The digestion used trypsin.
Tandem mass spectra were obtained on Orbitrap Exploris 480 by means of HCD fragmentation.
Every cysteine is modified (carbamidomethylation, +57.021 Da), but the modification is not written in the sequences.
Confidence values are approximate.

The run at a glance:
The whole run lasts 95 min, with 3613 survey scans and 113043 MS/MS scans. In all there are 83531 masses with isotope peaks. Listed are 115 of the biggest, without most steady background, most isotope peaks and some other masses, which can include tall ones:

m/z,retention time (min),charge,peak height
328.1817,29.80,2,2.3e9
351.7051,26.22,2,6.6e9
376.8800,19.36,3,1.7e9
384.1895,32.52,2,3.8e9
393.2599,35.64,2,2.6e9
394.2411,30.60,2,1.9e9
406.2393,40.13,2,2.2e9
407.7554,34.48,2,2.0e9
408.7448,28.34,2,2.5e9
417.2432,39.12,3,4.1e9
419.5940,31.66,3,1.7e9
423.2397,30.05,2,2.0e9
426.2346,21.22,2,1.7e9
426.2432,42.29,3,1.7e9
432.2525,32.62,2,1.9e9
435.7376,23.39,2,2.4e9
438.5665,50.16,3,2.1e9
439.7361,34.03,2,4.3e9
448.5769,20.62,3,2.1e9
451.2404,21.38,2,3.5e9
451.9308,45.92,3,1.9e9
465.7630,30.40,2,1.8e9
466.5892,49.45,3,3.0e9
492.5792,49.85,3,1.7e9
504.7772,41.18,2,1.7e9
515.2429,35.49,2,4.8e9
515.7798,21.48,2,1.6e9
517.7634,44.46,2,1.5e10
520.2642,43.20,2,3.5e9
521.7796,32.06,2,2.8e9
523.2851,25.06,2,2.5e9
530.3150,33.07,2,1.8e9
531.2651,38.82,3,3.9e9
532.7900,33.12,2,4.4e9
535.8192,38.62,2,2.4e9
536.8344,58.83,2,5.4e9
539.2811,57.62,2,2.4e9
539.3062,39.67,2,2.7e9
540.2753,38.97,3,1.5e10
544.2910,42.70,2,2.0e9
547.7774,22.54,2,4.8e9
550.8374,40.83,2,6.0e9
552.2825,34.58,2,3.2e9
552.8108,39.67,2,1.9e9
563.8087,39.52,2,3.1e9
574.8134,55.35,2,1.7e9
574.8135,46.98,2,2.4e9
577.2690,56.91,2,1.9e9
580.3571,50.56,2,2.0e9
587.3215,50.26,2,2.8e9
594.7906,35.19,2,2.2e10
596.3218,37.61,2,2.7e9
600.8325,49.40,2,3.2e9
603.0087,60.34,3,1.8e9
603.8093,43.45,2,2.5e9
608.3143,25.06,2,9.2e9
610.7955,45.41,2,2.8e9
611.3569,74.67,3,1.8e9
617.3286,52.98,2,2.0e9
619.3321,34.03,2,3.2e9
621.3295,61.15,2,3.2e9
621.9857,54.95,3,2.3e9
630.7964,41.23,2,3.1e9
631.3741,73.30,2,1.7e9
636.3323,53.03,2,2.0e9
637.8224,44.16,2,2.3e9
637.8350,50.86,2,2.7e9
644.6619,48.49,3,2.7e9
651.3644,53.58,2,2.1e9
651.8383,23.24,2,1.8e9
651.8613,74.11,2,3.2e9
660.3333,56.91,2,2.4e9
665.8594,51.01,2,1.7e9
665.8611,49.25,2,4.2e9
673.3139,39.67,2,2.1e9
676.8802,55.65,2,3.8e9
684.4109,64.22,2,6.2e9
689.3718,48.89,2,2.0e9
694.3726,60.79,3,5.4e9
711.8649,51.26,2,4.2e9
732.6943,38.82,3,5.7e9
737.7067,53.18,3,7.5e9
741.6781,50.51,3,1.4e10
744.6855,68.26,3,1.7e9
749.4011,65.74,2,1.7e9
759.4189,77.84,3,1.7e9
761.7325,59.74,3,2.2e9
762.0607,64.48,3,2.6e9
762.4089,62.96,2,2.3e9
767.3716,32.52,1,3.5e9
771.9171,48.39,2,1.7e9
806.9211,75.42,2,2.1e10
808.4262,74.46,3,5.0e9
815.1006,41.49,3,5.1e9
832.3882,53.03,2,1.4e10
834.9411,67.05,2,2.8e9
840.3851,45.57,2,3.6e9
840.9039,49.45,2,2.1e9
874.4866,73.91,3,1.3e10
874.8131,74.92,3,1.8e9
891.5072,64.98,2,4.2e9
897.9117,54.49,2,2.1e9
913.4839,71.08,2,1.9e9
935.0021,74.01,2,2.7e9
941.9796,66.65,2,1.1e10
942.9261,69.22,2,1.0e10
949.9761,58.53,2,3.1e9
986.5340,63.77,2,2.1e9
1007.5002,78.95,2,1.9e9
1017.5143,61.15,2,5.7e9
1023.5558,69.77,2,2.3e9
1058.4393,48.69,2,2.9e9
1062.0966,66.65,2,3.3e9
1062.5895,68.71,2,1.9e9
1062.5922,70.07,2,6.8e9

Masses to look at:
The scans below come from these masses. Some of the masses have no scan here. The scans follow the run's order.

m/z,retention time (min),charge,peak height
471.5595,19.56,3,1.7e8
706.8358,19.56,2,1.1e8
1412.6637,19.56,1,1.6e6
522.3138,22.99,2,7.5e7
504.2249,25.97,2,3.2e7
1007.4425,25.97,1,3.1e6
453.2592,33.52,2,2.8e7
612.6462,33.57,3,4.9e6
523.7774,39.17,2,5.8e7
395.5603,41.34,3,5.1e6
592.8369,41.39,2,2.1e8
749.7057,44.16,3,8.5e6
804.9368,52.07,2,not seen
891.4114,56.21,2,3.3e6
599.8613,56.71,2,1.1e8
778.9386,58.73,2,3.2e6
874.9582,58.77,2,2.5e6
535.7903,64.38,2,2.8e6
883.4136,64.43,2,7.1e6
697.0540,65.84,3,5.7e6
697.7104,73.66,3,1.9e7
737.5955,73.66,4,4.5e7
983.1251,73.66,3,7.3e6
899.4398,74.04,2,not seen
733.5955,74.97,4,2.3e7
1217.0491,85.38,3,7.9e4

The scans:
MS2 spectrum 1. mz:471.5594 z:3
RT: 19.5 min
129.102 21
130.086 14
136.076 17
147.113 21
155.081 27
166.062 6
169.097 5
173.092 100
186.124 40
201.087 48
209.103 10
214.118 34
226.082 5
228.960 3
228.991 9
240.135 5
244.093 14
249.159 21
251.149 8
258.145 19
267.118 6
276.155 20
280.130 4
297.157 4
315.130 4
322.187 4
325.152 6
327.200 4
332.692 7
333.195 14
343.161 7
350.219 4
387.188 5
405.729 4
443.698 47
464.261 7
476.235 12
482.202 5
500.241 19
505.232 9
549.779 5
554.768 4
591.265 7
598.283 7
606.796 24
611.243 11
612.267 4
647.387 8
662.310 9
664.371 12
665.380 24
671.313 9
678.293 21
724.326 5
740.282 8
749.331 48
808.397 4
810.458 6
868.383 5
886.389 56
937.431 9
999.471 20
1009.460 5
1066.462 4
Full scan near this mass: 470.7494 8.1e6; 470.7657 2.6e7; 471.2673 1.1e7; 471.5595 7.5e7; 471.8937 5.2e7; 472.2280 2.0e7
Peak annotations:
129.102 y1-H2O
130.086 y1-NH3
147.113 y1
173.092 a2
186.124 int NV-CO
201.087 b2
209.103 int HA
214.118 int NV
226.082 int EN-H2O
244.093 int EN
251.149 int IH
258.145 y2-H2O
276.155 y2
315.130 b3
322.187 int IHA
325.152 int ENV-H2O
327.200 int NVI
343.161 int ENV
350.219 int VIH
387.188 y3-H2O
443.698 y8^2
464.261 int NVIH
476.235 y4
500.241 y9^2
549.779 y10^2
591.265 y5
598.283 y11-NH3^2
606.796 y11^2
662.310 y12-H2O^2
671.313 y12^2
678.293 y6
749.331 y7
868.383 y8-H2O
886.389 y8
937.431 b9
999.471 y9
ID: AENVIHASDAEEK, confident, 99%

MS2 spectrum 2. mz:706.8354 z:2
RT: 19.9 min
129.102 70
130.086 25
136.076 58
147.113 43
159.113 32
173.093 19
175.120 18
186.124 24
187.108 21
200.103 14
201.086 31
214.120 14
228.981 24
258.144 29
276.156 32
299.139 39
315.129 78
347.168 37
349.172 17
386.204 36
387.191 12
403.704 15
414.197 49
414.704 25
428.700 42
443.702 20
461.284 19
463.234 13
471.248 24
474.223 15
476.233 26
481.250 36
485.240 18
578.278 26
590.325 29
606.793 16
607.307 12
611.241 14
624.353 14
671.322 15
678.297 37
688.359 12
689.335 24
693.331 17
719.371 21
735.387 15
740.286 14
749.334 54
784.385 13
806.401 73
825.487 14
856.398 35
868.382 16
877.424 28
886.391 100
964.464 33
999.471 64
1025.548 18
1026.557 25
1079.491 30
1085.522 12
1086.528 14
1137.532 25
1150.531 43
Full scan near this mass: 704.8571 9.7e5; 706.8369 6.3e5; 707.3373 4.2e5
Same neutral mass as scan 1, at another charge and at about the same time. Recurring here: scan 1's y4, y6, y7, y8, y8^2, y9, y11^2 and y12^2.
Peak annotations:
129.102 y1-H2O
130.086 y1-NH3
147.113 y1
173.093 a2
201.086 b2
258.144 y2-H2O
276.156 y2
315.129 b3
386.204 a4
387.191 y3-H2O
414.197 b4
443.702 y8^2
476.233 y4
606.793 y11^2
671.322 y12^2
678.297 y6
735.387 b7
749.334 y7
868.382 y8-H2O
886.391 y8
999.471 y9
1137.532 b11
ID: AENVIHASDAEEK, confident, 99%
Further peaks fit a co-eluting peptide: KGTGHPDYIADSASEEASRK (3+), giving b2 186.124, y4 461.284, b5 481.250, y5 590.325, b7 693.331, y6 719.371, y7 806.401, b8 856.398, y9 964.464, y10 1079.491, y11 1150.531

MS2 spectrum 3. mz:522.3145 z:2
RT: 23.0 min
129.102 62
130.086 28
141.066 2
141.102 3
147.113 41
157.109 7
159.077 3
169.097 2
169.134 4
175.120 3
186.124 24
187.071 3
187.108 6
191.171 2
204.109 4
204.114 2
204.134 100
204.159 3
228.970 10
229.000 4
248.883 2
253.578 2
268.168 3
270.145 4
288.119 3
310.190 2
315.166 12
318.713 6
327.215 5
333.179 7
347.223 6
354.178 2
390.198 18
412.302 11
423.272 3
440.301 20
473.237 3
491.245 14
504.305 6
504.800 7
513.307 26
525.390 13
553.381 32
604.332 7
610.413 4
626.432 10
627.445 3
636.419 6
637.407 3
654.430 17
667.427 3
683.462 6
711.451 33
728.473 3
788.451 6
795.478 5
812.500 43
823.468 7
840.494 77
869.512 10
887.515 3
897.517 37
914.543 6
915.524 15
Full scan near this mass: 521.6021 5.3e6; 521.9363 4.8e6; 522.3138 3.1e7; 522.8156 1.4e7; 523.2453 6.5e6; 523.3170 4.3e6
Peak annotations:
129.102 y1-H2O
130.086 y1-NH3
141.066 int TG-H2O
147.113 y1
159.077 int TG
186.124 y2-H2O
187.071 int GE
187.108 y2-NH3
204.134 y2
288.119 int TGE
310.190 b3-NH3
315.166 y3-H2O
318.713 b6-H2O^2
327.215 b3
333.179 y3
347.223 b7-H2O^2
390.198 y4
412.302 a4
423.272 b4-NH3
440.301 b4
473.237 y5-H2O
491.245 y5
513.307 prec-H2O^2
525.390 a5
553.381 b5
604.332 y6
626.432 a6
636.419 b6-H2O
637.407 b6-NH3
654.430 b6
711.451 b7
788.451 y8
812.500 a8
823.468 b8-NH3
840.494 b8
869.512 y9-H2O
887.515 y9
897.517 b9
ID: RVAILTGEGK, confident, 99%

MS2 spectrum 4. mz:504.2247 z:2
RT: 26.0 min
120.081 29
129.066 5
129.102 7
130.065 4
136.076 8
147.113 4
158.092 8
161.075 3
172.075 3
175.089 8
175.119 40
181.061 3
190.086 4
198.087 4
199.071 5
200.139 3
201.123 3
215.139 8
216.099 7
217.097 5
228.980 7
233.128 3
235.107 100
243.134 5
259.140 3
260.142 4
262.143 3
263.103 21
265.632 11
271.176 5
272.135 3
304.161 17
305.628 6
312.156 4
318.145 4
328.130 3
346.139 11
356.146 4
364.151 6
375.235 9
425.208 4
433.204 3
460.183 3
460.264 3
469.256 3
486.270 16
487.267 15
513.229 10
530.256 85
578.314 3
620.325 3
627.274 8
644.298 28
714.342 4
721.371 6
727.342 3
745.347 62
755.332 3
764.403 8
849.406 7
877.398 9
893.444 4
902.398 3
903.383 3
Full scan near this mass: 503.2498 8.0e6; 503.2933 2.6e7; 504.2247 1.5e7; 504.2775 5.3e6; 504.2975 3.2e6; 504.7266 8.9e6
Peak annotations:
120.081 Imm-F
158.092 y1-NH3
175.119 y1
198.087 int TN-H2O
216.099 int TN
235.107 a2
263.103 b2
265.632 y4^2
304.161 y2
346.139 b3-H2O
356.146 int PEE
364.151 b3
433.204 y3
460.183 b4-H2O
513.229 y4-NH3
530.256 y4
627.274 y5-NH3
644.298 y5
727.342 y6-H2O
745.347 y6
ID: DFTNPEER, confident, 99%

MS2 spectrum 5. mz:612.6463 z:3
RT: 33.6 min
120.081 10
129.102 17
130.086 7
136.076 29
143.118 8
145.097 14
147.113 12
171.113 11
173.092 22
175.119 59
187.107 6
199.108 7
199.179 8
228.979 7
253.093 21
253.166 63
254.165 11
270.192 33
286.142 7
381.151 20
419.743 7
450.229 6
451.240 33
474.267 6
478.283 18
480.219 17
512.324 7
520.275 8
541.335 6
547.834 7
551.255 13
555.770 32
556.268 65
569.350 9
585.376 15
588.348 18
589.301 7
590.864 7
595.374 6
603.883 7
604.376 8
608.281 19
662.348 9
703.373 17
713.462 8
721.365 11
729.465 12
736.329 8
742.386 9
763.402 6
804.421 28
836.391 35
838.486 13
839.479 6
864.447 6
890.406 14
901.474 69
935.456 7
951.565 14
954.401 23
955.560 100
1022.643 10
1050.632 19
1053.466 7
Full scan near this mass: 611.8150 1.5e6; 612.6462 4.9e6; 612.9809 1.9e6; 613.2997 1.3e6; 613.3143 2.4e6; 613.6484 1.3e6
Peak annotations:
175.119 y1
253.093 b2
286.142 int GID
381.151 b3
451.240 y8^2
480.219 b4
551.255 b5
588.348 y5
608.281 b6
703.373 y6
721.365 b7
804.421 y7
836.391 b8
901.474 y8
935.456 b9
ID: DHQVAGIDVPTDGEVKR, confident, 99%
Further peaks fit a co-eluting peptide: LRPETIQLVR (2+), giving b2 270.192, y6 729.465, b8 951.565, y8 955.560, b9 1050.632

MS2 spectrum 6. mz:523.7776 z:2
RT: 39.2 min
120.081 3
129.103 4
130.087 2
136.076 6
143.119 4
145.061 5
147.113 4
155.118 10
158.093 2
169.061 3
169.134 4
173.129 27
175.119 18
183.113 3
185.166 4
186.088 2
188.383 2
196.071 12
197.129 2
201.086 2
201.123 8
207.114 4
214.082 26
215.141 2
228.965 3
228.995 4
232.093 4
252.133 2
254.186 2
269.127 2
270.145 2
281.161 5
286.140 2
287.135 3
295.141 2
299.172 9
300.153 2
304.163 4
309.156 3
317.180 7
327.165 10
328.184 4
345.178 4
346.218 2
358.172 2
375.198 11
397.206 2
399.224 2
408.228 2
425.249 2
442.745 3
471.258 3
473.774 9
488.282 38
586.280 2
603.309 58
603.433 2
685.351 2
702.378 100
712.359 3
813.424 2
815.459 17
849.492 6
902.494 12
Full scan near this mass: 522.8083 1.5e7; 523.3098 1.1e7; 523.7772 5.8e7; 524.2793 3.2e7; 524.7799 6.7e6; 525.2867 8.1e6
Peak annotations:
145.061 b2
158.093 y1-NH3
173.129 int SI-CO
175.119 y1
183.113 int SI-H2O
201.086 int AE
201.123 int SI
214.082 b3-H2O
232.093 b3
287.135 y2-NH3
300.153 int DLA
304.163 y2
317.180 a4
327.165 b4-H2O
328.184 int IVD
345.178 b4
358.172 y3-NH3
375.198 y3
399.224 int VDLA
442.745 y8-H2O^2
471.258 y4-NH3
488.282 y4
586.280 y5-NH3
603.309 y5
685.351 y6-NH3
702.378 y6
815.459 y7
902.494 y8
ID: GSSIVDLAER, confident, 99%

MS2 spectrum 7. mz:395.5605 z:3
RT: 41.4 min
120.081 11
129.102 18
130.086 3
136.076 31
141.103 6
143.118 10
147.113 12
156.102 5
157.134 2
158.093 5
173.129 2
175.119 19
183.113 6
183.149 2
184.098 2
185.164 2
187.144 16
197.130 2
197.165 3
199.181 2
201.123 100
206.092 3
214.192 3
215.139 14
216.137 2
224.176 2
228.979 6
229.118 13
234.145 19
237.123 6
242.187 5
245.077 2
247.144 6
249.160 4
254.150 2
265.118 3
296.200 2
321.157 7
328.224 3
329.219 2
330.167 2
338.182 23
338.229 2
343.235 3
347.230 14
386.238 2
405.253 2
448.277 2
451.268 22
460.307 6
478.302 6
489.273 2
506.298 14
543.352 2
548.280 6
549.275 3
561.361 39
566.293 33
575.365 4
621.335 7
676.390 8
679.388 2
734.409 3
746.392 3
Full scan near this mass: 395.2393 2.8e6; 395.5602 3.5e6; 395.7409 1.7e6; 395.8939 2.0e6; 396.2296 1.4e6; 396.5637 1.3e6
Peak annotations:
136.076 Imm-Y
158.093 y1-NH3
175.119 y1
214.192 a2
224.176 b2-H2O
242.187 b2
321.157 y2-NH3
338.182 y2
343.235 b3
451.268 y3
478.302 a4
489.273 b4-NH3
506.298 b4
548.280 y4-H2O
566.293 y4
734.409 b6
ID: KLTYLDLYR, confident, 99%

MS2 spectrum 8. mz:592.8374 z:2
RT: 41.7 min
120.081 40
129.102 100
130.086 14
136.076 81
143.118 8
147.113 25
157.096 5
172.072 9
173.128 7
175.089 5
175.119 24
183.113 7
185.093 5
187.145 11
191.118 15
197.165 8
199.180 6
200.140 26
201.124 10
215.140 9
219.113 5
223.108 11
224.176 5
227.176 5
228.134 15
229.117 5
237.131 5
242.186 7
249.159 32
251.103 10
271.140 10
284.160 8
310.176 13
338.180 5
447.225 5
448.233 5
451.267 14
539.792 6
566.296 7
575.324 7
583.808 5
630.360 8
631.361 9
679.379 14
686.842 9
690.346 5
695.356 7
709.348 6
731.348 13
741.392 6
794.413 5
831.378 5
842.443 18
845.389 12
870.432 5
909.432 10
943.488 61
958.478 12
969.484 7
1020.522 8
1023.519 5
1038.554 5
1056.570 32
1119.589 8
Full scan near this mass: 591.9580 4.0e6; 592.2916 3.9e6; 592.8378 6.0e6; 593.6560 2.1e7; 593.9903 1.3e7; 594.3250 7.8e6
Same neutral mass as scan 7, in a different charge state and at about the same time. The peaks in common include that scan's b2, y1, y2, y3 and y4.
Peak annotations:
136.076 Imm-Y
175.119 y1
224.176 b2-H2O
242.186 b2
338.180 y2
451.267 y3
566.296 y4
679.379 y5
842.443 y6
943.488 y7
1038.554 y8-H2O
1056.570 y8
ID: KLTYLDLYR, confident, 99%

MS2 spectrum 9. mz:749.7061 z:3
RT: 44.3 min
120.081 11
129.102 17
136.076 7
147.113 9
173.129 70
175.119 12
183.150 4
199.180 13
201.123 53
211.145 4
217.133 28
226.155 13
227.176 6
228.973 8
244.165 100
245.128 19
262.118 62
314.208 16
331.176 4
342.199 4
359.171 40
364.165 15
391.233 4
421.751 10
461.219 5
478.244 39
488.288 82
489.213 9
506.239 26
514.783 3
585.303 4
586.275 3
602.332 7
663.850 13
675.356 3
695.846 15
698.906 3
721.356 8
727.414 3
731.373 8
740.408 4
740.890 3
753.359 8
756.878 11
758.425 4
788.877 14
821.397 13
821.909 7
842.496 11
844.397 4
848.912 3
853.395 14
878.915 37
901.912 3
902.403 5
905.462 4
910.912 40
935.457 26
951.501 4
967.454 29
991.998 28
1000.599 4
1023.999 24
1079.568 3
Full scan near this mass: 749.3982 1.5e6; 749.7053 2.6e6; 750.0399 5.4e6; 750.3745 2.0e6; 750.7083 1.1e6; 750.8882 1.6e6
Peak annotations:
173.129 a2
175.119 y1
201.123 b2
314.208 b3
342.199 int LLD
421.751 y7^2
514.783 y9^2
663.850 y12-CH4SO^2
695.846 y12^2
721.356 y13-CH4SO^2
753.359 y13^2
756.878 y14-CH4SO^2
788.877 y14^2
821.397 y15-CH4SO^2
842.496 y7
844.397 y15-H2O^2
853.395 y15^2
878.915 y16-CH4SO^2
901.912 y16-H2O^2
902.403 y16-NH3^2
910.912 y16^2
935.457 y17-CH4SO^2
967.454 y17^2
991.998 y18-CH4SO^2
1023.999 y18^2
ID: TVLLDEADNM(+15.99)TADAQQALRR, confident, 99%

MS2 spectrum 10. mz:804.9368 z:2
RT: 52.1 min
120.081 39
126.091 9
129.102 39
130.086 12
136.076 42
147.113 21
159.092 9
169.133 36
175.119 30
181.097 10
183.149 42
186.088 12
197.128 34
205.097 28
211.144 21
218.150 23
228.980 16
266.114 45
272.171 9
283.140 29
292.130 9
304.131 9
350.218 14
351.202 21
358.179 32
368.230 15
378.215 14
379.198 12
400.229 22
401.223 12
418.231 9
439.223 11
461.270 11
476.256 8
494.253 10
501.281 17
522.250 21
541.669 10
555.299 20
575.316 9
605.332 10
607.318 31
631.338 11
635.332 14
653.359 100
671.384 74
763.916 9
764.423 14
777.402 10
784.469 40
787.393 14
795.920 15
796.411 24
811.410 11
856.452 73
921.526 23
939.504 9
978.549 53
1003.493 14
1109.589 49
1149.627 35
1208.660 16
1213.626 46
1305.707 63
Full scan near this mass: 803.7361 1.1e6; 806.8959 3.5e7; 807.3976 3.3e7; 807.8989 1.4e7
Peak annotations:
120.081 Imm-F
169.133 int VP-CO
175.119 y1
197.128 int VP
205.097 b2
400.229 y3
401.223 b4
461.270 y8^2
501.281 y4
522.250 int PVMGH
555.299 y10^2
605.332 b12^2
635.332 int PVMGHI
653.359 y12^2
671.384 y6
784.469 y7
921.526 y8
978.549 y9
1109.589 y10
1208.660 y11
1305.707 y12
ID: FGVPVMGHIGLTPQR, confident, 99%

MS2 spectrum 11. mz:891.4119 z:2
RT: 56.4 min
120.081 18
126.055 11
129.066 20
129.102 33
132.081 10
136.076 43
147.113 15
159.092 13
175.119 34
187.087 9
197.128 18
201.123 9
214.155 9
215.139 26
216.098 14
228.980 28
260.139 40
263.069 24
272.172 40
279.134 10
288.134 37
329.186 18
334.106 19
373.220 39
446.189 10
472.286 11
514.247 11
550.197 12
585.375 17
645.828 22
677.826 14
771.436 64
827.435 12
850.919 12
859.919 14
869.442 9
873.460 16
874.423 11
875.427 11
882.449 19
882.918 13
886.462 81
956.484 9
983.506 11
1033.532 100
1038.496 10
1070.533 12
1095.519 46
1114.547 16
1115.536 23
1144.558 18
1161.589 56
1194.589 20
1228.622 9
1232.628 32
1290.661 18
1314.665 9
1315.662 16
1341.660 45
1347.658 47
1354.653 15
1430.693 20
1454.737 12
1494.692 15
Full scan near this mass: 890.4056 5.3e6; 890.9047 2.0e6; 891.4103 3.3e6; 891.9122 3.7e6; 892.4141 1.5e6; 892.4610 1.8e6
Peak annotations:
120.081 Imm-F
159.092 Imm-W
175.119 y1
201.123 int VT
260.139 a2
263.069 int M(+15.99)D
272.172 y2
288.134 b2
334.106 int M(+15.99)DA
373.220 y3
472.286 y4
550.197 b4
771.436 y7
869.442 y8-NH3
886.462 y8
1033.532 y9
1144.558 y10-NH3
1161.589 y10
1232.628 y11
1347.658 y12
1430.693 y13-CH4SO
1494.692 y13
ID: TWM(+15.99)DAQFDGE(+14.02)VVTPR, tentative, 60%

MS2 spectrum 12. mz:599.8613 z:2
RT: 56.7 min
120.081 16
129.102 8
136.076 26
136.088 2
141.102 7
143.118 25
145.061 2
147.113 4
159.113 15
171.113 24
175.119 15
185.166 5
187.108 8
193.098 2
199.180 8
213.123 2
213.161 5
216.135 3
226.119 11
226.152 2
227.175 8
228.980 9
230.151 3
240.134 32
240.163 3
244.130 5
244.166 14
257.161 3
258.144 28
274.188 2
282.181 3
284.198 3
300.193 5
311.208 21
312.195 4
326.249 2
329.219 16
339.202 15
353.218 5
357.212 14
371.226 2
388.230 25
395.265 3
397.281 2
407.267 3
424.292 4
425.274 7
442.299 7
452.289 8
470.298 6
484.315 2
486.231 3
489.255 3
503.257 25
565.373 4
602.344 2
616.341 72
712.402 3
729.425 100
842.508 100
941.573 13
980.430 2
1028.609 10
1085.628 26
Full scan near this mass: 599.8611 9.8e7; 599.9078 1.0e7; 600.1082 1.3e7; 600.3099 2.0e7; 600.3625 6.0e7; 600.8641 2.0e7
Peak annotations:
143.118 a2
145.061 int GS
159.113 int SV-CO
171.113 b2
175.119 y1
185.166 int VL-CO
187.108 int SV
199.180 int LL-CO
213.161 int VL
226.119 int GSV-H2O
227.175 int LL
230.151 a3
240.134 b3-H2O
244.130 int GSV
257.161 y2-NH3
258.144 b3
274.188 y2
282.181 int SVL-H2O
300.193 int SVL
329.219 a4
339.202 b4-H2O
357.212 b4
388.230 y3
442.299 a5
452.289 b5-H2O
470.298 b5
486.231 y4-NH3
503.257 y4
565.373 b6-H2O
616.341 y5
712.402 y6-NH3
729.425 y6
842.508 y7
941.573 y8
1028.609 y9
1085.628 y10
ID: LGSVLLLDNVR, confident, 99%

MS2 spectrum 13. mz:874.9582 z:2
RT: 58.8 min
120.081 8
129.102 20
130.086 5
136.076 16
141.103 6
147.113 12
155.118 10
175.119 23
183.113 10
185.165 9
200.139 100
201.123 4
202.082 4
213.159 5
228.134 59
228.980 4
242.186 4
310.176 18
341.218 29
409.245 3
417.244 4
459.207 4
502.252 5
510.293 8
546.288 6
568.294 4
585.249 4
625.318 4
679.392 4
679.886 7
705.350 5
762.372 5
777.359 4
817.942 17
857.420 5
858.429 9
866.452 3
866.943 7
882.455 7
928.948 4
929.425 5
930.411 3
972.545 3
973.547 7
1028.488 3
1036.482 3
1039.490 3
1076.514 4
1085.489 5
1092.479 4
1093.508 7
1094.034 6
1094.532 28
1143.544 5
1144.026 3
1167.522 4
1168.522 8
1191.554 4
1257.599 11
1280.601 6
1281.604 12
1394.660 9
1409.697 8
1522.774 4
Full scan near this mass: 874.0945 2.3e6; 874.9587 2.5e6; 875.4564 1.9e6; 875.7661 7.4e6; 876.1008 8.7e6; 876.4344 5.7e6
Peak annotations:
136.076 Imm-Y
175.119 y1
200.139 a2
228.134 b2
242.186 int IK
341.218 b3
762.372 y6-H2O
817.942 y13^2
866.452 prec-NH3^2
1167.522 y9
1280.601 y10
ID: NIIKLEEEVDDLYR, fairly confident, 90%

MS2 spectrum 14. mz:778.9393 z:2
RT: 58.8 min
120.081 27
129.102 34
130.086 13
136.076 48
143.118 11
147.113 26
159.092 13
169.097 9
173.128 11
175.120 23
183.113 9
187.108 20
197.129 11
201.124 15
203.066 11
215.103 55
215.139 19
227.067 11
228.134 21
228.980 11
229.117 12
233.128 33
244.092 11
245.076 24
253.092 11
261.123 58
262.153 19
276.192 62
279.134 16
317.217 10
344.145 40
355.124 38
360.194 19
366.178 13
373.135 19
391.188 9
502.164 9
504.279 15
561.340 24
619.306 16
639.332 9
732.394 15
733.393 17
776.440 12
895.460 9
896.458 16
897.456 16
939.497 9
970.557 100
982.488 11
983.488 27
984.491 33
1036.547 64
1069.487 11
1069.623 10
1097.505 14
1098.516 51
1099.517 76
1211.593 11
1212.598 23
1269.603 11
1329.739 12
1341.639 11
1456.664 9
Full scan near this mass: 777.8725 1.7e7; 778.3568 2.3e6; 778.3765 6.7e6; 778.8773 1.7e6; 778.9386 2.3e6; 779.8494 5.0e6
Peak annotations:
129.102 y1-H2O
130.086 y1-NH3
136.076 Imm-Y
147.113 y1
228.134 b2
970.557 y9
1069.623 y10
1329.739 y12
ID: LNPYVPSQIIGEVK, fairly confident, 90%

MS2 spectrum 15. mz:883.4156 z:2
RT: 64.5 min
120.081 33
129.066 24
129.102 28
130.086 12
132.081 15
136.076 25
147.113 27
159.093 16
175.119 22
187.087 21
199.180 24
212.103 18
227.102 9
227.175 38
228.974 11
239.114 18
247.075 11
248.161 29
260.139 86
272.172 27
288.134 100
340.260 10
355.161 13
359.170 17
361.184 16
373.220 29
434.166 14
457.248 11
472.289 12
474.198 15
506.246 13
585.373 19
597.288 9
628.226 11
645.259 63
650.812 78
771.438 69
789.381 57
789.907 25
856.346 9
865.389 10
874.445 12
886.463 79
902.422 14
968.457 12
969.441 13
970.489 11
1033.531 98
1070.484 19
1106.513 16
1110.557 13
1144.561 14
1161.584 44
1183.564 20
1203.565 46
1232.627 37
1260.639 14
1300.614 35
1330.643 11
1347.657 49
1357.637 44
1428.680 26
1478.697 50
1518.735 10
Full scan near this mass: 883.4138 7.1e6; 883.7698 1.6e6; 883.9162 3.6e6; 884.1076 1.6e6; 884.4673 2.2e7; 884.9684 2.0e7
Peak annotations:
120.081 Imm-F
159.093 Imm-W
175.119 y1
247.075 int MD
260.139 a2
272.172 y2
288.134 b2
373.220 y3
472.289 y4
771.438 y7
886.463 y8
1033.531 y9
1144.561 y10-NH3
1161.584 y10
1232.627 y11
1347.657 y12
1478.697 y13
ID: TWMDAQFDGE(+14.02)VVTPR, tentative, 60%

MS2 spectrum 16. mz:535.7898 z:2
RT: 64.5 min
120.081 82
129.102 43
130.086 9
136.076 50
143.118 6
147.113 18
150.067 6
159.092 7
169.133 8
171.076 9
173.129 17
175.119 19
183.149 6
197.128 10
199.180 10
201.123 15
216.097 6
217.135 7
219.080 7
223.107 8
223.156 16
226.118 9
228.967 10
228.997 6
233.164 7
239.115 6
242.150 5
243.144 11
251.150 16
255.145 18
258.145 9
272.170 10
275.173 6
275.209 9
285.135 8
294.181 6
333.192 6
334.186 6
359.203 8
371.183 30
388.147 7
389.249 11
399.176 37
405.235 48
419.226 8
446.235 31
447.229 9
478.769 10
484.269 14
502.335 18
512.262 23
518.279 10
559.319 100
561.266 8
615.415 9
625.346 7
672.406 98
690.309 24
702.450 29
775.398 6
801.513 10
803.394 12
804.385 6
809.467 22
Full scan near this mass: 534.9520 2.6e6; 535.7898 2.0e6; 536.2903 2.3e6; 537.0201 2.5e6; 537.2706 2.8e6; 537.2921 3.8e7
Peak annotations:
120.081 Imm-F
173.129 int LS-CO
175.119 y1
201.123 int LS
223.156 int HL-CO
251.150 int HL
255.145 y2-NH3
272.170 y2
285.135 int FH
359.203 y3
371.183 a4
399.176 b4
405.235 y7^2
446.235 y4
478.769 y8^2
484.269 a5
512.262 b5
559.319 y5
625.346 b6
672.406 y6
809.467 y7
ID: GGFHLLSSPR, confident, 99%

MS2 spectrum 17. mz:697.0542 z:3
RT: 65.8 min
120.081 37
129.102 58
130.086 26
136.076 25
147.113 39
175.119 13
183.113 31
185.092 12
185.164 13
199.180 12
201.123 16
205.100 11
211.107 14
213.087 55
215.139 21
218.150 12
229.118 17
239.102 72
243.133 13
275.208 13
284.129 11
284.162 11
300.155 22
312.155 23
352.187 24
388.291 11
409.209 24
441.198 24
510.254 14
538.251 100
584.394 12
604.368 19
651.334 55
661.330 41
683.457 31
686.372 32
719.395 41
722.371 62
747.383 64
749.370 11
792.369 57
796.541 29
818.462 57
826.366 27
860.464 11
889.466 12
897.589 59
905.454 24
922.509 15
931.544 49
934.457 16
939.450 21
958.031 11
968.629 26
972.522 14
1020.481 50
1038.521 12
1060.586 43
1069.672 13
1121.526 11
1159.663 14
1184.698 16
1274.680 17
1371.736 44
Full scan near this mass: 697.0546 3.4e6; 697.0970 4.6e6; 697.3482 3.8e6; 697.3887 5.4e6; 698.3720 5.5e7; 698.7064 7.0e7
Peak annotations:
120.081 Imm-F
129.102 y1-H2O
130.086 y1-NH3
147.113 y1
201.123 y2-NH3
218.150 y2
584.394 y5
661.330 b5
683.457 y6
792.369 b6
796.541 y7
897.589 y8
905.454 b7
968.629 y9
1020.481 b8
1069.672 y10
1121.526 b9
1184.698 y11
ID: DRLFEMLDTATLVRPIAK, confident, 99%

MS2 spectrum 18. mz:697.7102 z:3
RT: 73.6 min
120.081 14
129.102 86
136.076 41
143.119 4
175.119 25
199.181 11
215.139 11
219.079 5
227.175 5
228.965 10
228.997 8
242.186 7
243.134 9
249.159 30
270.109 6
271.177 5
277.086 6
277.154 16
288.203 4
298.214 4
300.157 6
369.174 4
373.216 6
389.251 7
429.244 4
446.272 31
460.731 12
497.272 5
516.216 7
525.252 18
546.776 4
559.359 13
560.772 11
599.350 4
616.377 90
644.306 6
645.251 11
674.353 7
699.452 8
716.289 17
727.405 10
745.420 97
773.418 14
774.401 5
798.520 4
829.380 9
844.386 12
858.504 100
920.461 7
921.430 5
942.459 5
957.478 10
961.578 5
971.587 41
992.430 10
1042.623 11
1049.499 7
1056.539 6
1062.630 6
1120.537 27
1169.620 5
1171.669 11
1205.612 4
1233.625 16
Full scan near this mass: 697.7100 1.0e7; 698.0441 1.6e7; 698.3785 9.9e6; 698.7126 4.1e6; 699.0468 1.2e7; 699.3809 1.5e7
Peak annotations: no ion series assigned
ID: unknown

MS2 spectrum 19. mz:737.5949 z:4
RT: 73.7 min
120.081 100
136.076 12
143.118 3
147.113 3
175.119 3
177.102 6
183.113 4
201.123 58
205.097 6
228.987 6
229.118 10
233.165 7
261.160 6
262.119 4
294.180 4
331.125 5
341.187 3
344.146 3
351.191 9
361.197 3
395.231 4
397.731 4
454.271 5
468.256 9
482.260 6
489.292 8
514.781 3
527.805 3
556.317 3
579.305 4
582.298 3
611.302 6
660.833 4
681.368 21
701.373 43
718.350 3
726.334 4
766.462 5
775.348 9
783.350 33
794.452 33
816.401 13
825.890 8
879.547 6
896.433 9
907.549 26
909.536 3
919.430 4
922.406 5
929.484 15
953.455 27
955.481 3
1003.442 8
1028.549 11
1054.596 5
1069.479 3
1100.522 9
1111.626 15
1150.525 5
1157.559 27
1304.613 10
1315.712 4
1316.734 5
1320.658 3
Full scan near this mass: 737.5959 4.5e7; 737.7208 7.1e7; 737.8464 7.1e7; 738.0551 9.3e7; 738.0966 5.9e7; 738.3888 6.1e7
Peak annotations:
120.081 Imm-F
136.076 Imm-Y
147.113 y1
201.123 a2
229.118 b2
331.125 int TND
344.146 b3
351.191 y5^2
489.292 y3
514.781 y8^2
579.305 y9^2
660.833 y10^2
701.373 y5
718.350 y11^2
775.348 y12^2
816.401 y6
825.890 y13^2
929.484 y7
1003.442 b8
1028.549 y8
1150.525 b9
1320.658 y10
ID: DLDM(+15.99)NRLEFFTNDYEVLDPDK(+27.99)WK, doubtful, 30%

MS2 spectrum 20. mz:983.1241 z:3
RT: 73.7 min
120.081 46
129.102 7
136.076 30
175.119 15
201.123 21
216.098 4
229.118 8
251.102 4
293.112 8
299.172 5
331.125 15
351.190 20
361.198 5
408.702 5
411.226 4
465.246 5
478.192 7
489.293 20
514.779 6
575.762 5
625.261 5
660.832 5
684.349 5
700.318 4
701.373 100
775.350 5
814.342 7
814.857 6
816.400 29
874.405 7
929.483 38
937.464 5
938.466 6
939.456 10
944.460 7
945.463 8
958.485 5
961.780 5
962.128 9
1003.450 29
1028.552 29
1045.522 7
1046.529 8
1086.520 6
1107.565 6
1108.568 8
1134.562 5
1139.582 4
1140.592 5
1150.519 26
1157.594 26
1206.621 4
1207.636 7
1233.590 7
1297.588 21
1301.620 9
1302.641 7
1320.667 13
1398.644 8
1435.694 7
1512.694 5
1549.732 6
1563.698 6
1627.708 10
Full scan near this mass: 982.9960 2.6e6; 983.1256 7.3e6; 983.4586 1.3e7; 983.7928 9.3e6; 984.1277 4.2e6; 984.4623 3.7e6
Peak annotations:
120.081 Imm-F
129.102 y1-H2O
136.076 Imm-Y
201.123 a2
216.098 int TN
229.118 b2
351.190 y5^2
408.702 y6^2
465.246 y7^2
489.293 y3
514.779 y8^2
575.762 b9^2
660.832 y10^2
684.349 y5-NH3
701.373 y5
775.350 y12^2
814.342 b13^2
816.400 y6
874.405 b7
929.483 y7
939.456 b8-CH4SO
1003.450 b8
1028.552 y8
1139.582 y9-H2O
1140.592 y9-H2O isotope
1150.519 b9
1157.594 y9
1297.588 b10
1302.641 y10-H2O
1320.667 y10
1398.644 b11
1435.694 y11
1512.694 b12
1549.732 y12
1627.708 b13
ID: DLDM(+15.99)NRLEFFTNDYEVLDPDK(+27.99)WK, fairly confident, 85%

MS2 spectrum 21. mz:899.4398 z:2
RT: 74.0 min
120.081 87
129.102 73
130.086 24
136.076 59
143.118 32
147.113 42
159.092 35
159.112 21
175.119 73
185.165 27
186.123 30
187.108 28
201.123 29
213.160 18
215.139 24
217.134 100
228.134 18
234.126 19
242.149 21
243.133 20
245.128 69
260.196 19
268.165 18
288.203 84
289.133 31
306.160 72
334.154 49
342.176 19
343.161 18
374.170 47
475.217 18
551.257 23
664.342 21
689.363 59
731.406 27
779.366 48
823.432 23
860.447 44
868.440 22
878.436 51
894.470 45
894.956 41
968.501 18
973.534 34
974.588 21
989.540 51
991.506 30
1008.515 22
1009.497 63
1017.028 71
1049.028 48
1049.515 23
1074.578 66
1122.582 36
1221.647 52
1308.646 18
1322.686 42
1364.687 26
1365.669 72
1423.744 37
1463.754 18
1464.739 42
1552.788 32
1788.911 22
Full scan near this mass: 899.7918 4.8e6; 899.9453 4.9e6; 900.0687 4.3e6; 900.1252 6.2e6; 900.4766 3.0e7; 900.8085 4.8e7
Peak annotations:
120.081 Imm-F
136.076 Imm-Y
159.092 Imm-W
175.119 y1
306.160 a2
334.154 b2
343.161 int VGGE
823.432 y7
894.470 y8
1009.497 y9
1122.582 y10
1308.646 y12
1365.669 y13
1464.739 y14
ID: WFVGGELN(+0.98)ASYLAVDR, confident, 99%

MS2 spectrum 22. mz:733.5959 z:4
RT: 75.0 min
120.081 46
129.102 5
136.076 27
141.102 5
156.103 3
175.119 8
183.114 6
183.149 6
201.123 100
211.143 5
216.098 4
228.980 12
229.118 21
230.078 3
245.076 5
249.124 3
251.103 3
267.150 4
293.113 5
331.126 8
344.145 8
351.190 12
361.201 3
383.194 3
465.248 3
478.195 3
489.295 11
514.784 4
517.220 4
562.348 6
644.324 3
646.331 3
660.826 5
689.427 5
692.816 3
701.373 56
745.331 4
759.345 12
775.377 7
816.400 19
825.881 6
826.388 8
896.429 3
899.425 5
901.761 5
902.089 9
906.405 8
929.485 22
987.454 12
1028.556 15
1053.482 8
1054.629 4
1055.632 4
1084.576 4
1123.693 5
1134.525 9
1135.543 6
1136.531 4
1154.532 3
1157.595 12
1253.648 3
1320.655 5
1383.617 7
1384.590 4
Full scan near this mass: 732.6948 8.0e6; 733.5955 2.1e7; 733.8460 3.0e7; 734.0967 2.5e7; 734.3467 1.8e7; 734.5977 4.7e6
Peak annotations:
120.081 Imm-F
129.102 y1-H2O
136.076 Imm-Y
201.123 a2
216.098 int TN
229.118 b2
230.078 int ND
249.124 int FT
293.113 int YE
331.126 int TND
344.145 b3
351.190 y5^2
465.248 y7^2
478.195 int FTND
489.295 y3
514.784 y8^2
517.220 int DMNR
660.826 y10^2
701.373 y5
745.331 b6
775.377 y12^2
816.400 y6
825.881 y13^2
826.388 y13^2 isotope
899.425 y14^2
901.761 y21^3
902.089 y21^3 isotope
929.485 y7
987.454 b8
1028.556 y8
1134.525 b9
1157.595 y9
1320.655 y10
1384.590 b22-NH3^2
ID: DLDMNRLEFFTNDYEVLDPDK(+27.99)WK, doubtful, 35%

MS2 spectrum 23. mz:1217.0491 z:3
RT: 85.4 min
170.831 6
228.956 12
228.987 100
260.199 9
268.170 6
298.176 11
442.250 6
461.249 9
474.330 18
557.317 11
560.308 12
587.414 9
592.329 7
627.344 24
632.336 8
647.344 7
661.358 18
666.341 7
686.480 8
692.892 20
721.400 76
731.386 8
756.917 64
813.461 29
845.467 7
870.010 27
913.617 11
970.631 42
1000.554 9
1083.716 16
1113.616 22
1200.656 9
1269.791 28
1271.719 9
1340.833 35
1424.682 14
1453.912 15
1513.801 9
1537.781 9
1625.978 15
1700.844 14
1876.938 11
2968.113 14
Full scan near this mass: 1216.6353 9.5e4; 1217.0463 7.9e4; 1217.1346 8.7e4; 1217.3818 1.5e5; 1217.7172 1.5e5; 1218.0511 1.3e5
Peak annotations: no ion series assigned
ID: no reliable match

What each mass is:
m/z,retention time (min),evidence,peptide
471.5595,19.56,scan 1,AENVIHASDAEEK
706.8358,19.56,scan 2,AENVIHASDAEEK
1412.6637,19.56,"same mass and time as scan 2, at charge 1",AENVIHASDAEEK
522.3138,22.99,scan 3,RVAILTGEGK
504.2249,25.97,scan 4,DFTNPEER
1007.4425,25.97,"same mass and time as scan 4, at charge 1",DFTNPEER
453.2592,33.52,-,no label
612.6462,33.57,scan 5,DHQVAGIDVPTDGEVKR
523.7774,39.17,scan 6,GSSIVDLAER
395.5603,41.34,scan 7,KLTYLDLYR
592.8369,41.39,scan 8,KLTYLDLYR
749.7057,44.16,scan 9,TVLLDEADNM(+15.99)TADAQQALRR
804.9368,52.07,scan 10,FGVPVMGHIGLTPQR
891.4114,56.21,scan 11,TWM(+15.99)DAQFDGE(+14.02)VVTPR (uncertain)
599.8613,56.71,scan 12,LGSVLLLDNVR
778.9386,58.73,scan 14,LNPYVPSQIIGEVK
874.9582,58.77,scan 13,NIIKLEEEVDDLYR
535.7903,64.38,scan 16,GGFHLLSSPR
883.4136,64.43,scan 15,TWMDAQFDGE(+14.02)VVTPR (uncertain)
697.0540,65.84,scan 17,DRLFEMLDTATLVRPIAK
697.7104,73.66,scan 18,no label
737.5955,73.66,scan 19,DLDM(+15.99)NRLEFFTNDYEVLDPDK(+27.99)WK (only a guess)
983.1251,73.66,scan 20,DLDM(+15.99)NRLEFFTNDYEVLDPDK(+27.99)WK
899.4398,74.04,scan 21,WFVGGELN(+0.98)ASYLAVDR
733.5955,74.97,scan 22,DLDMNRLEFFTNDYEVLDPDK(+27.99)WK (only a guess)
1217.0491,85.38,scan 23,no label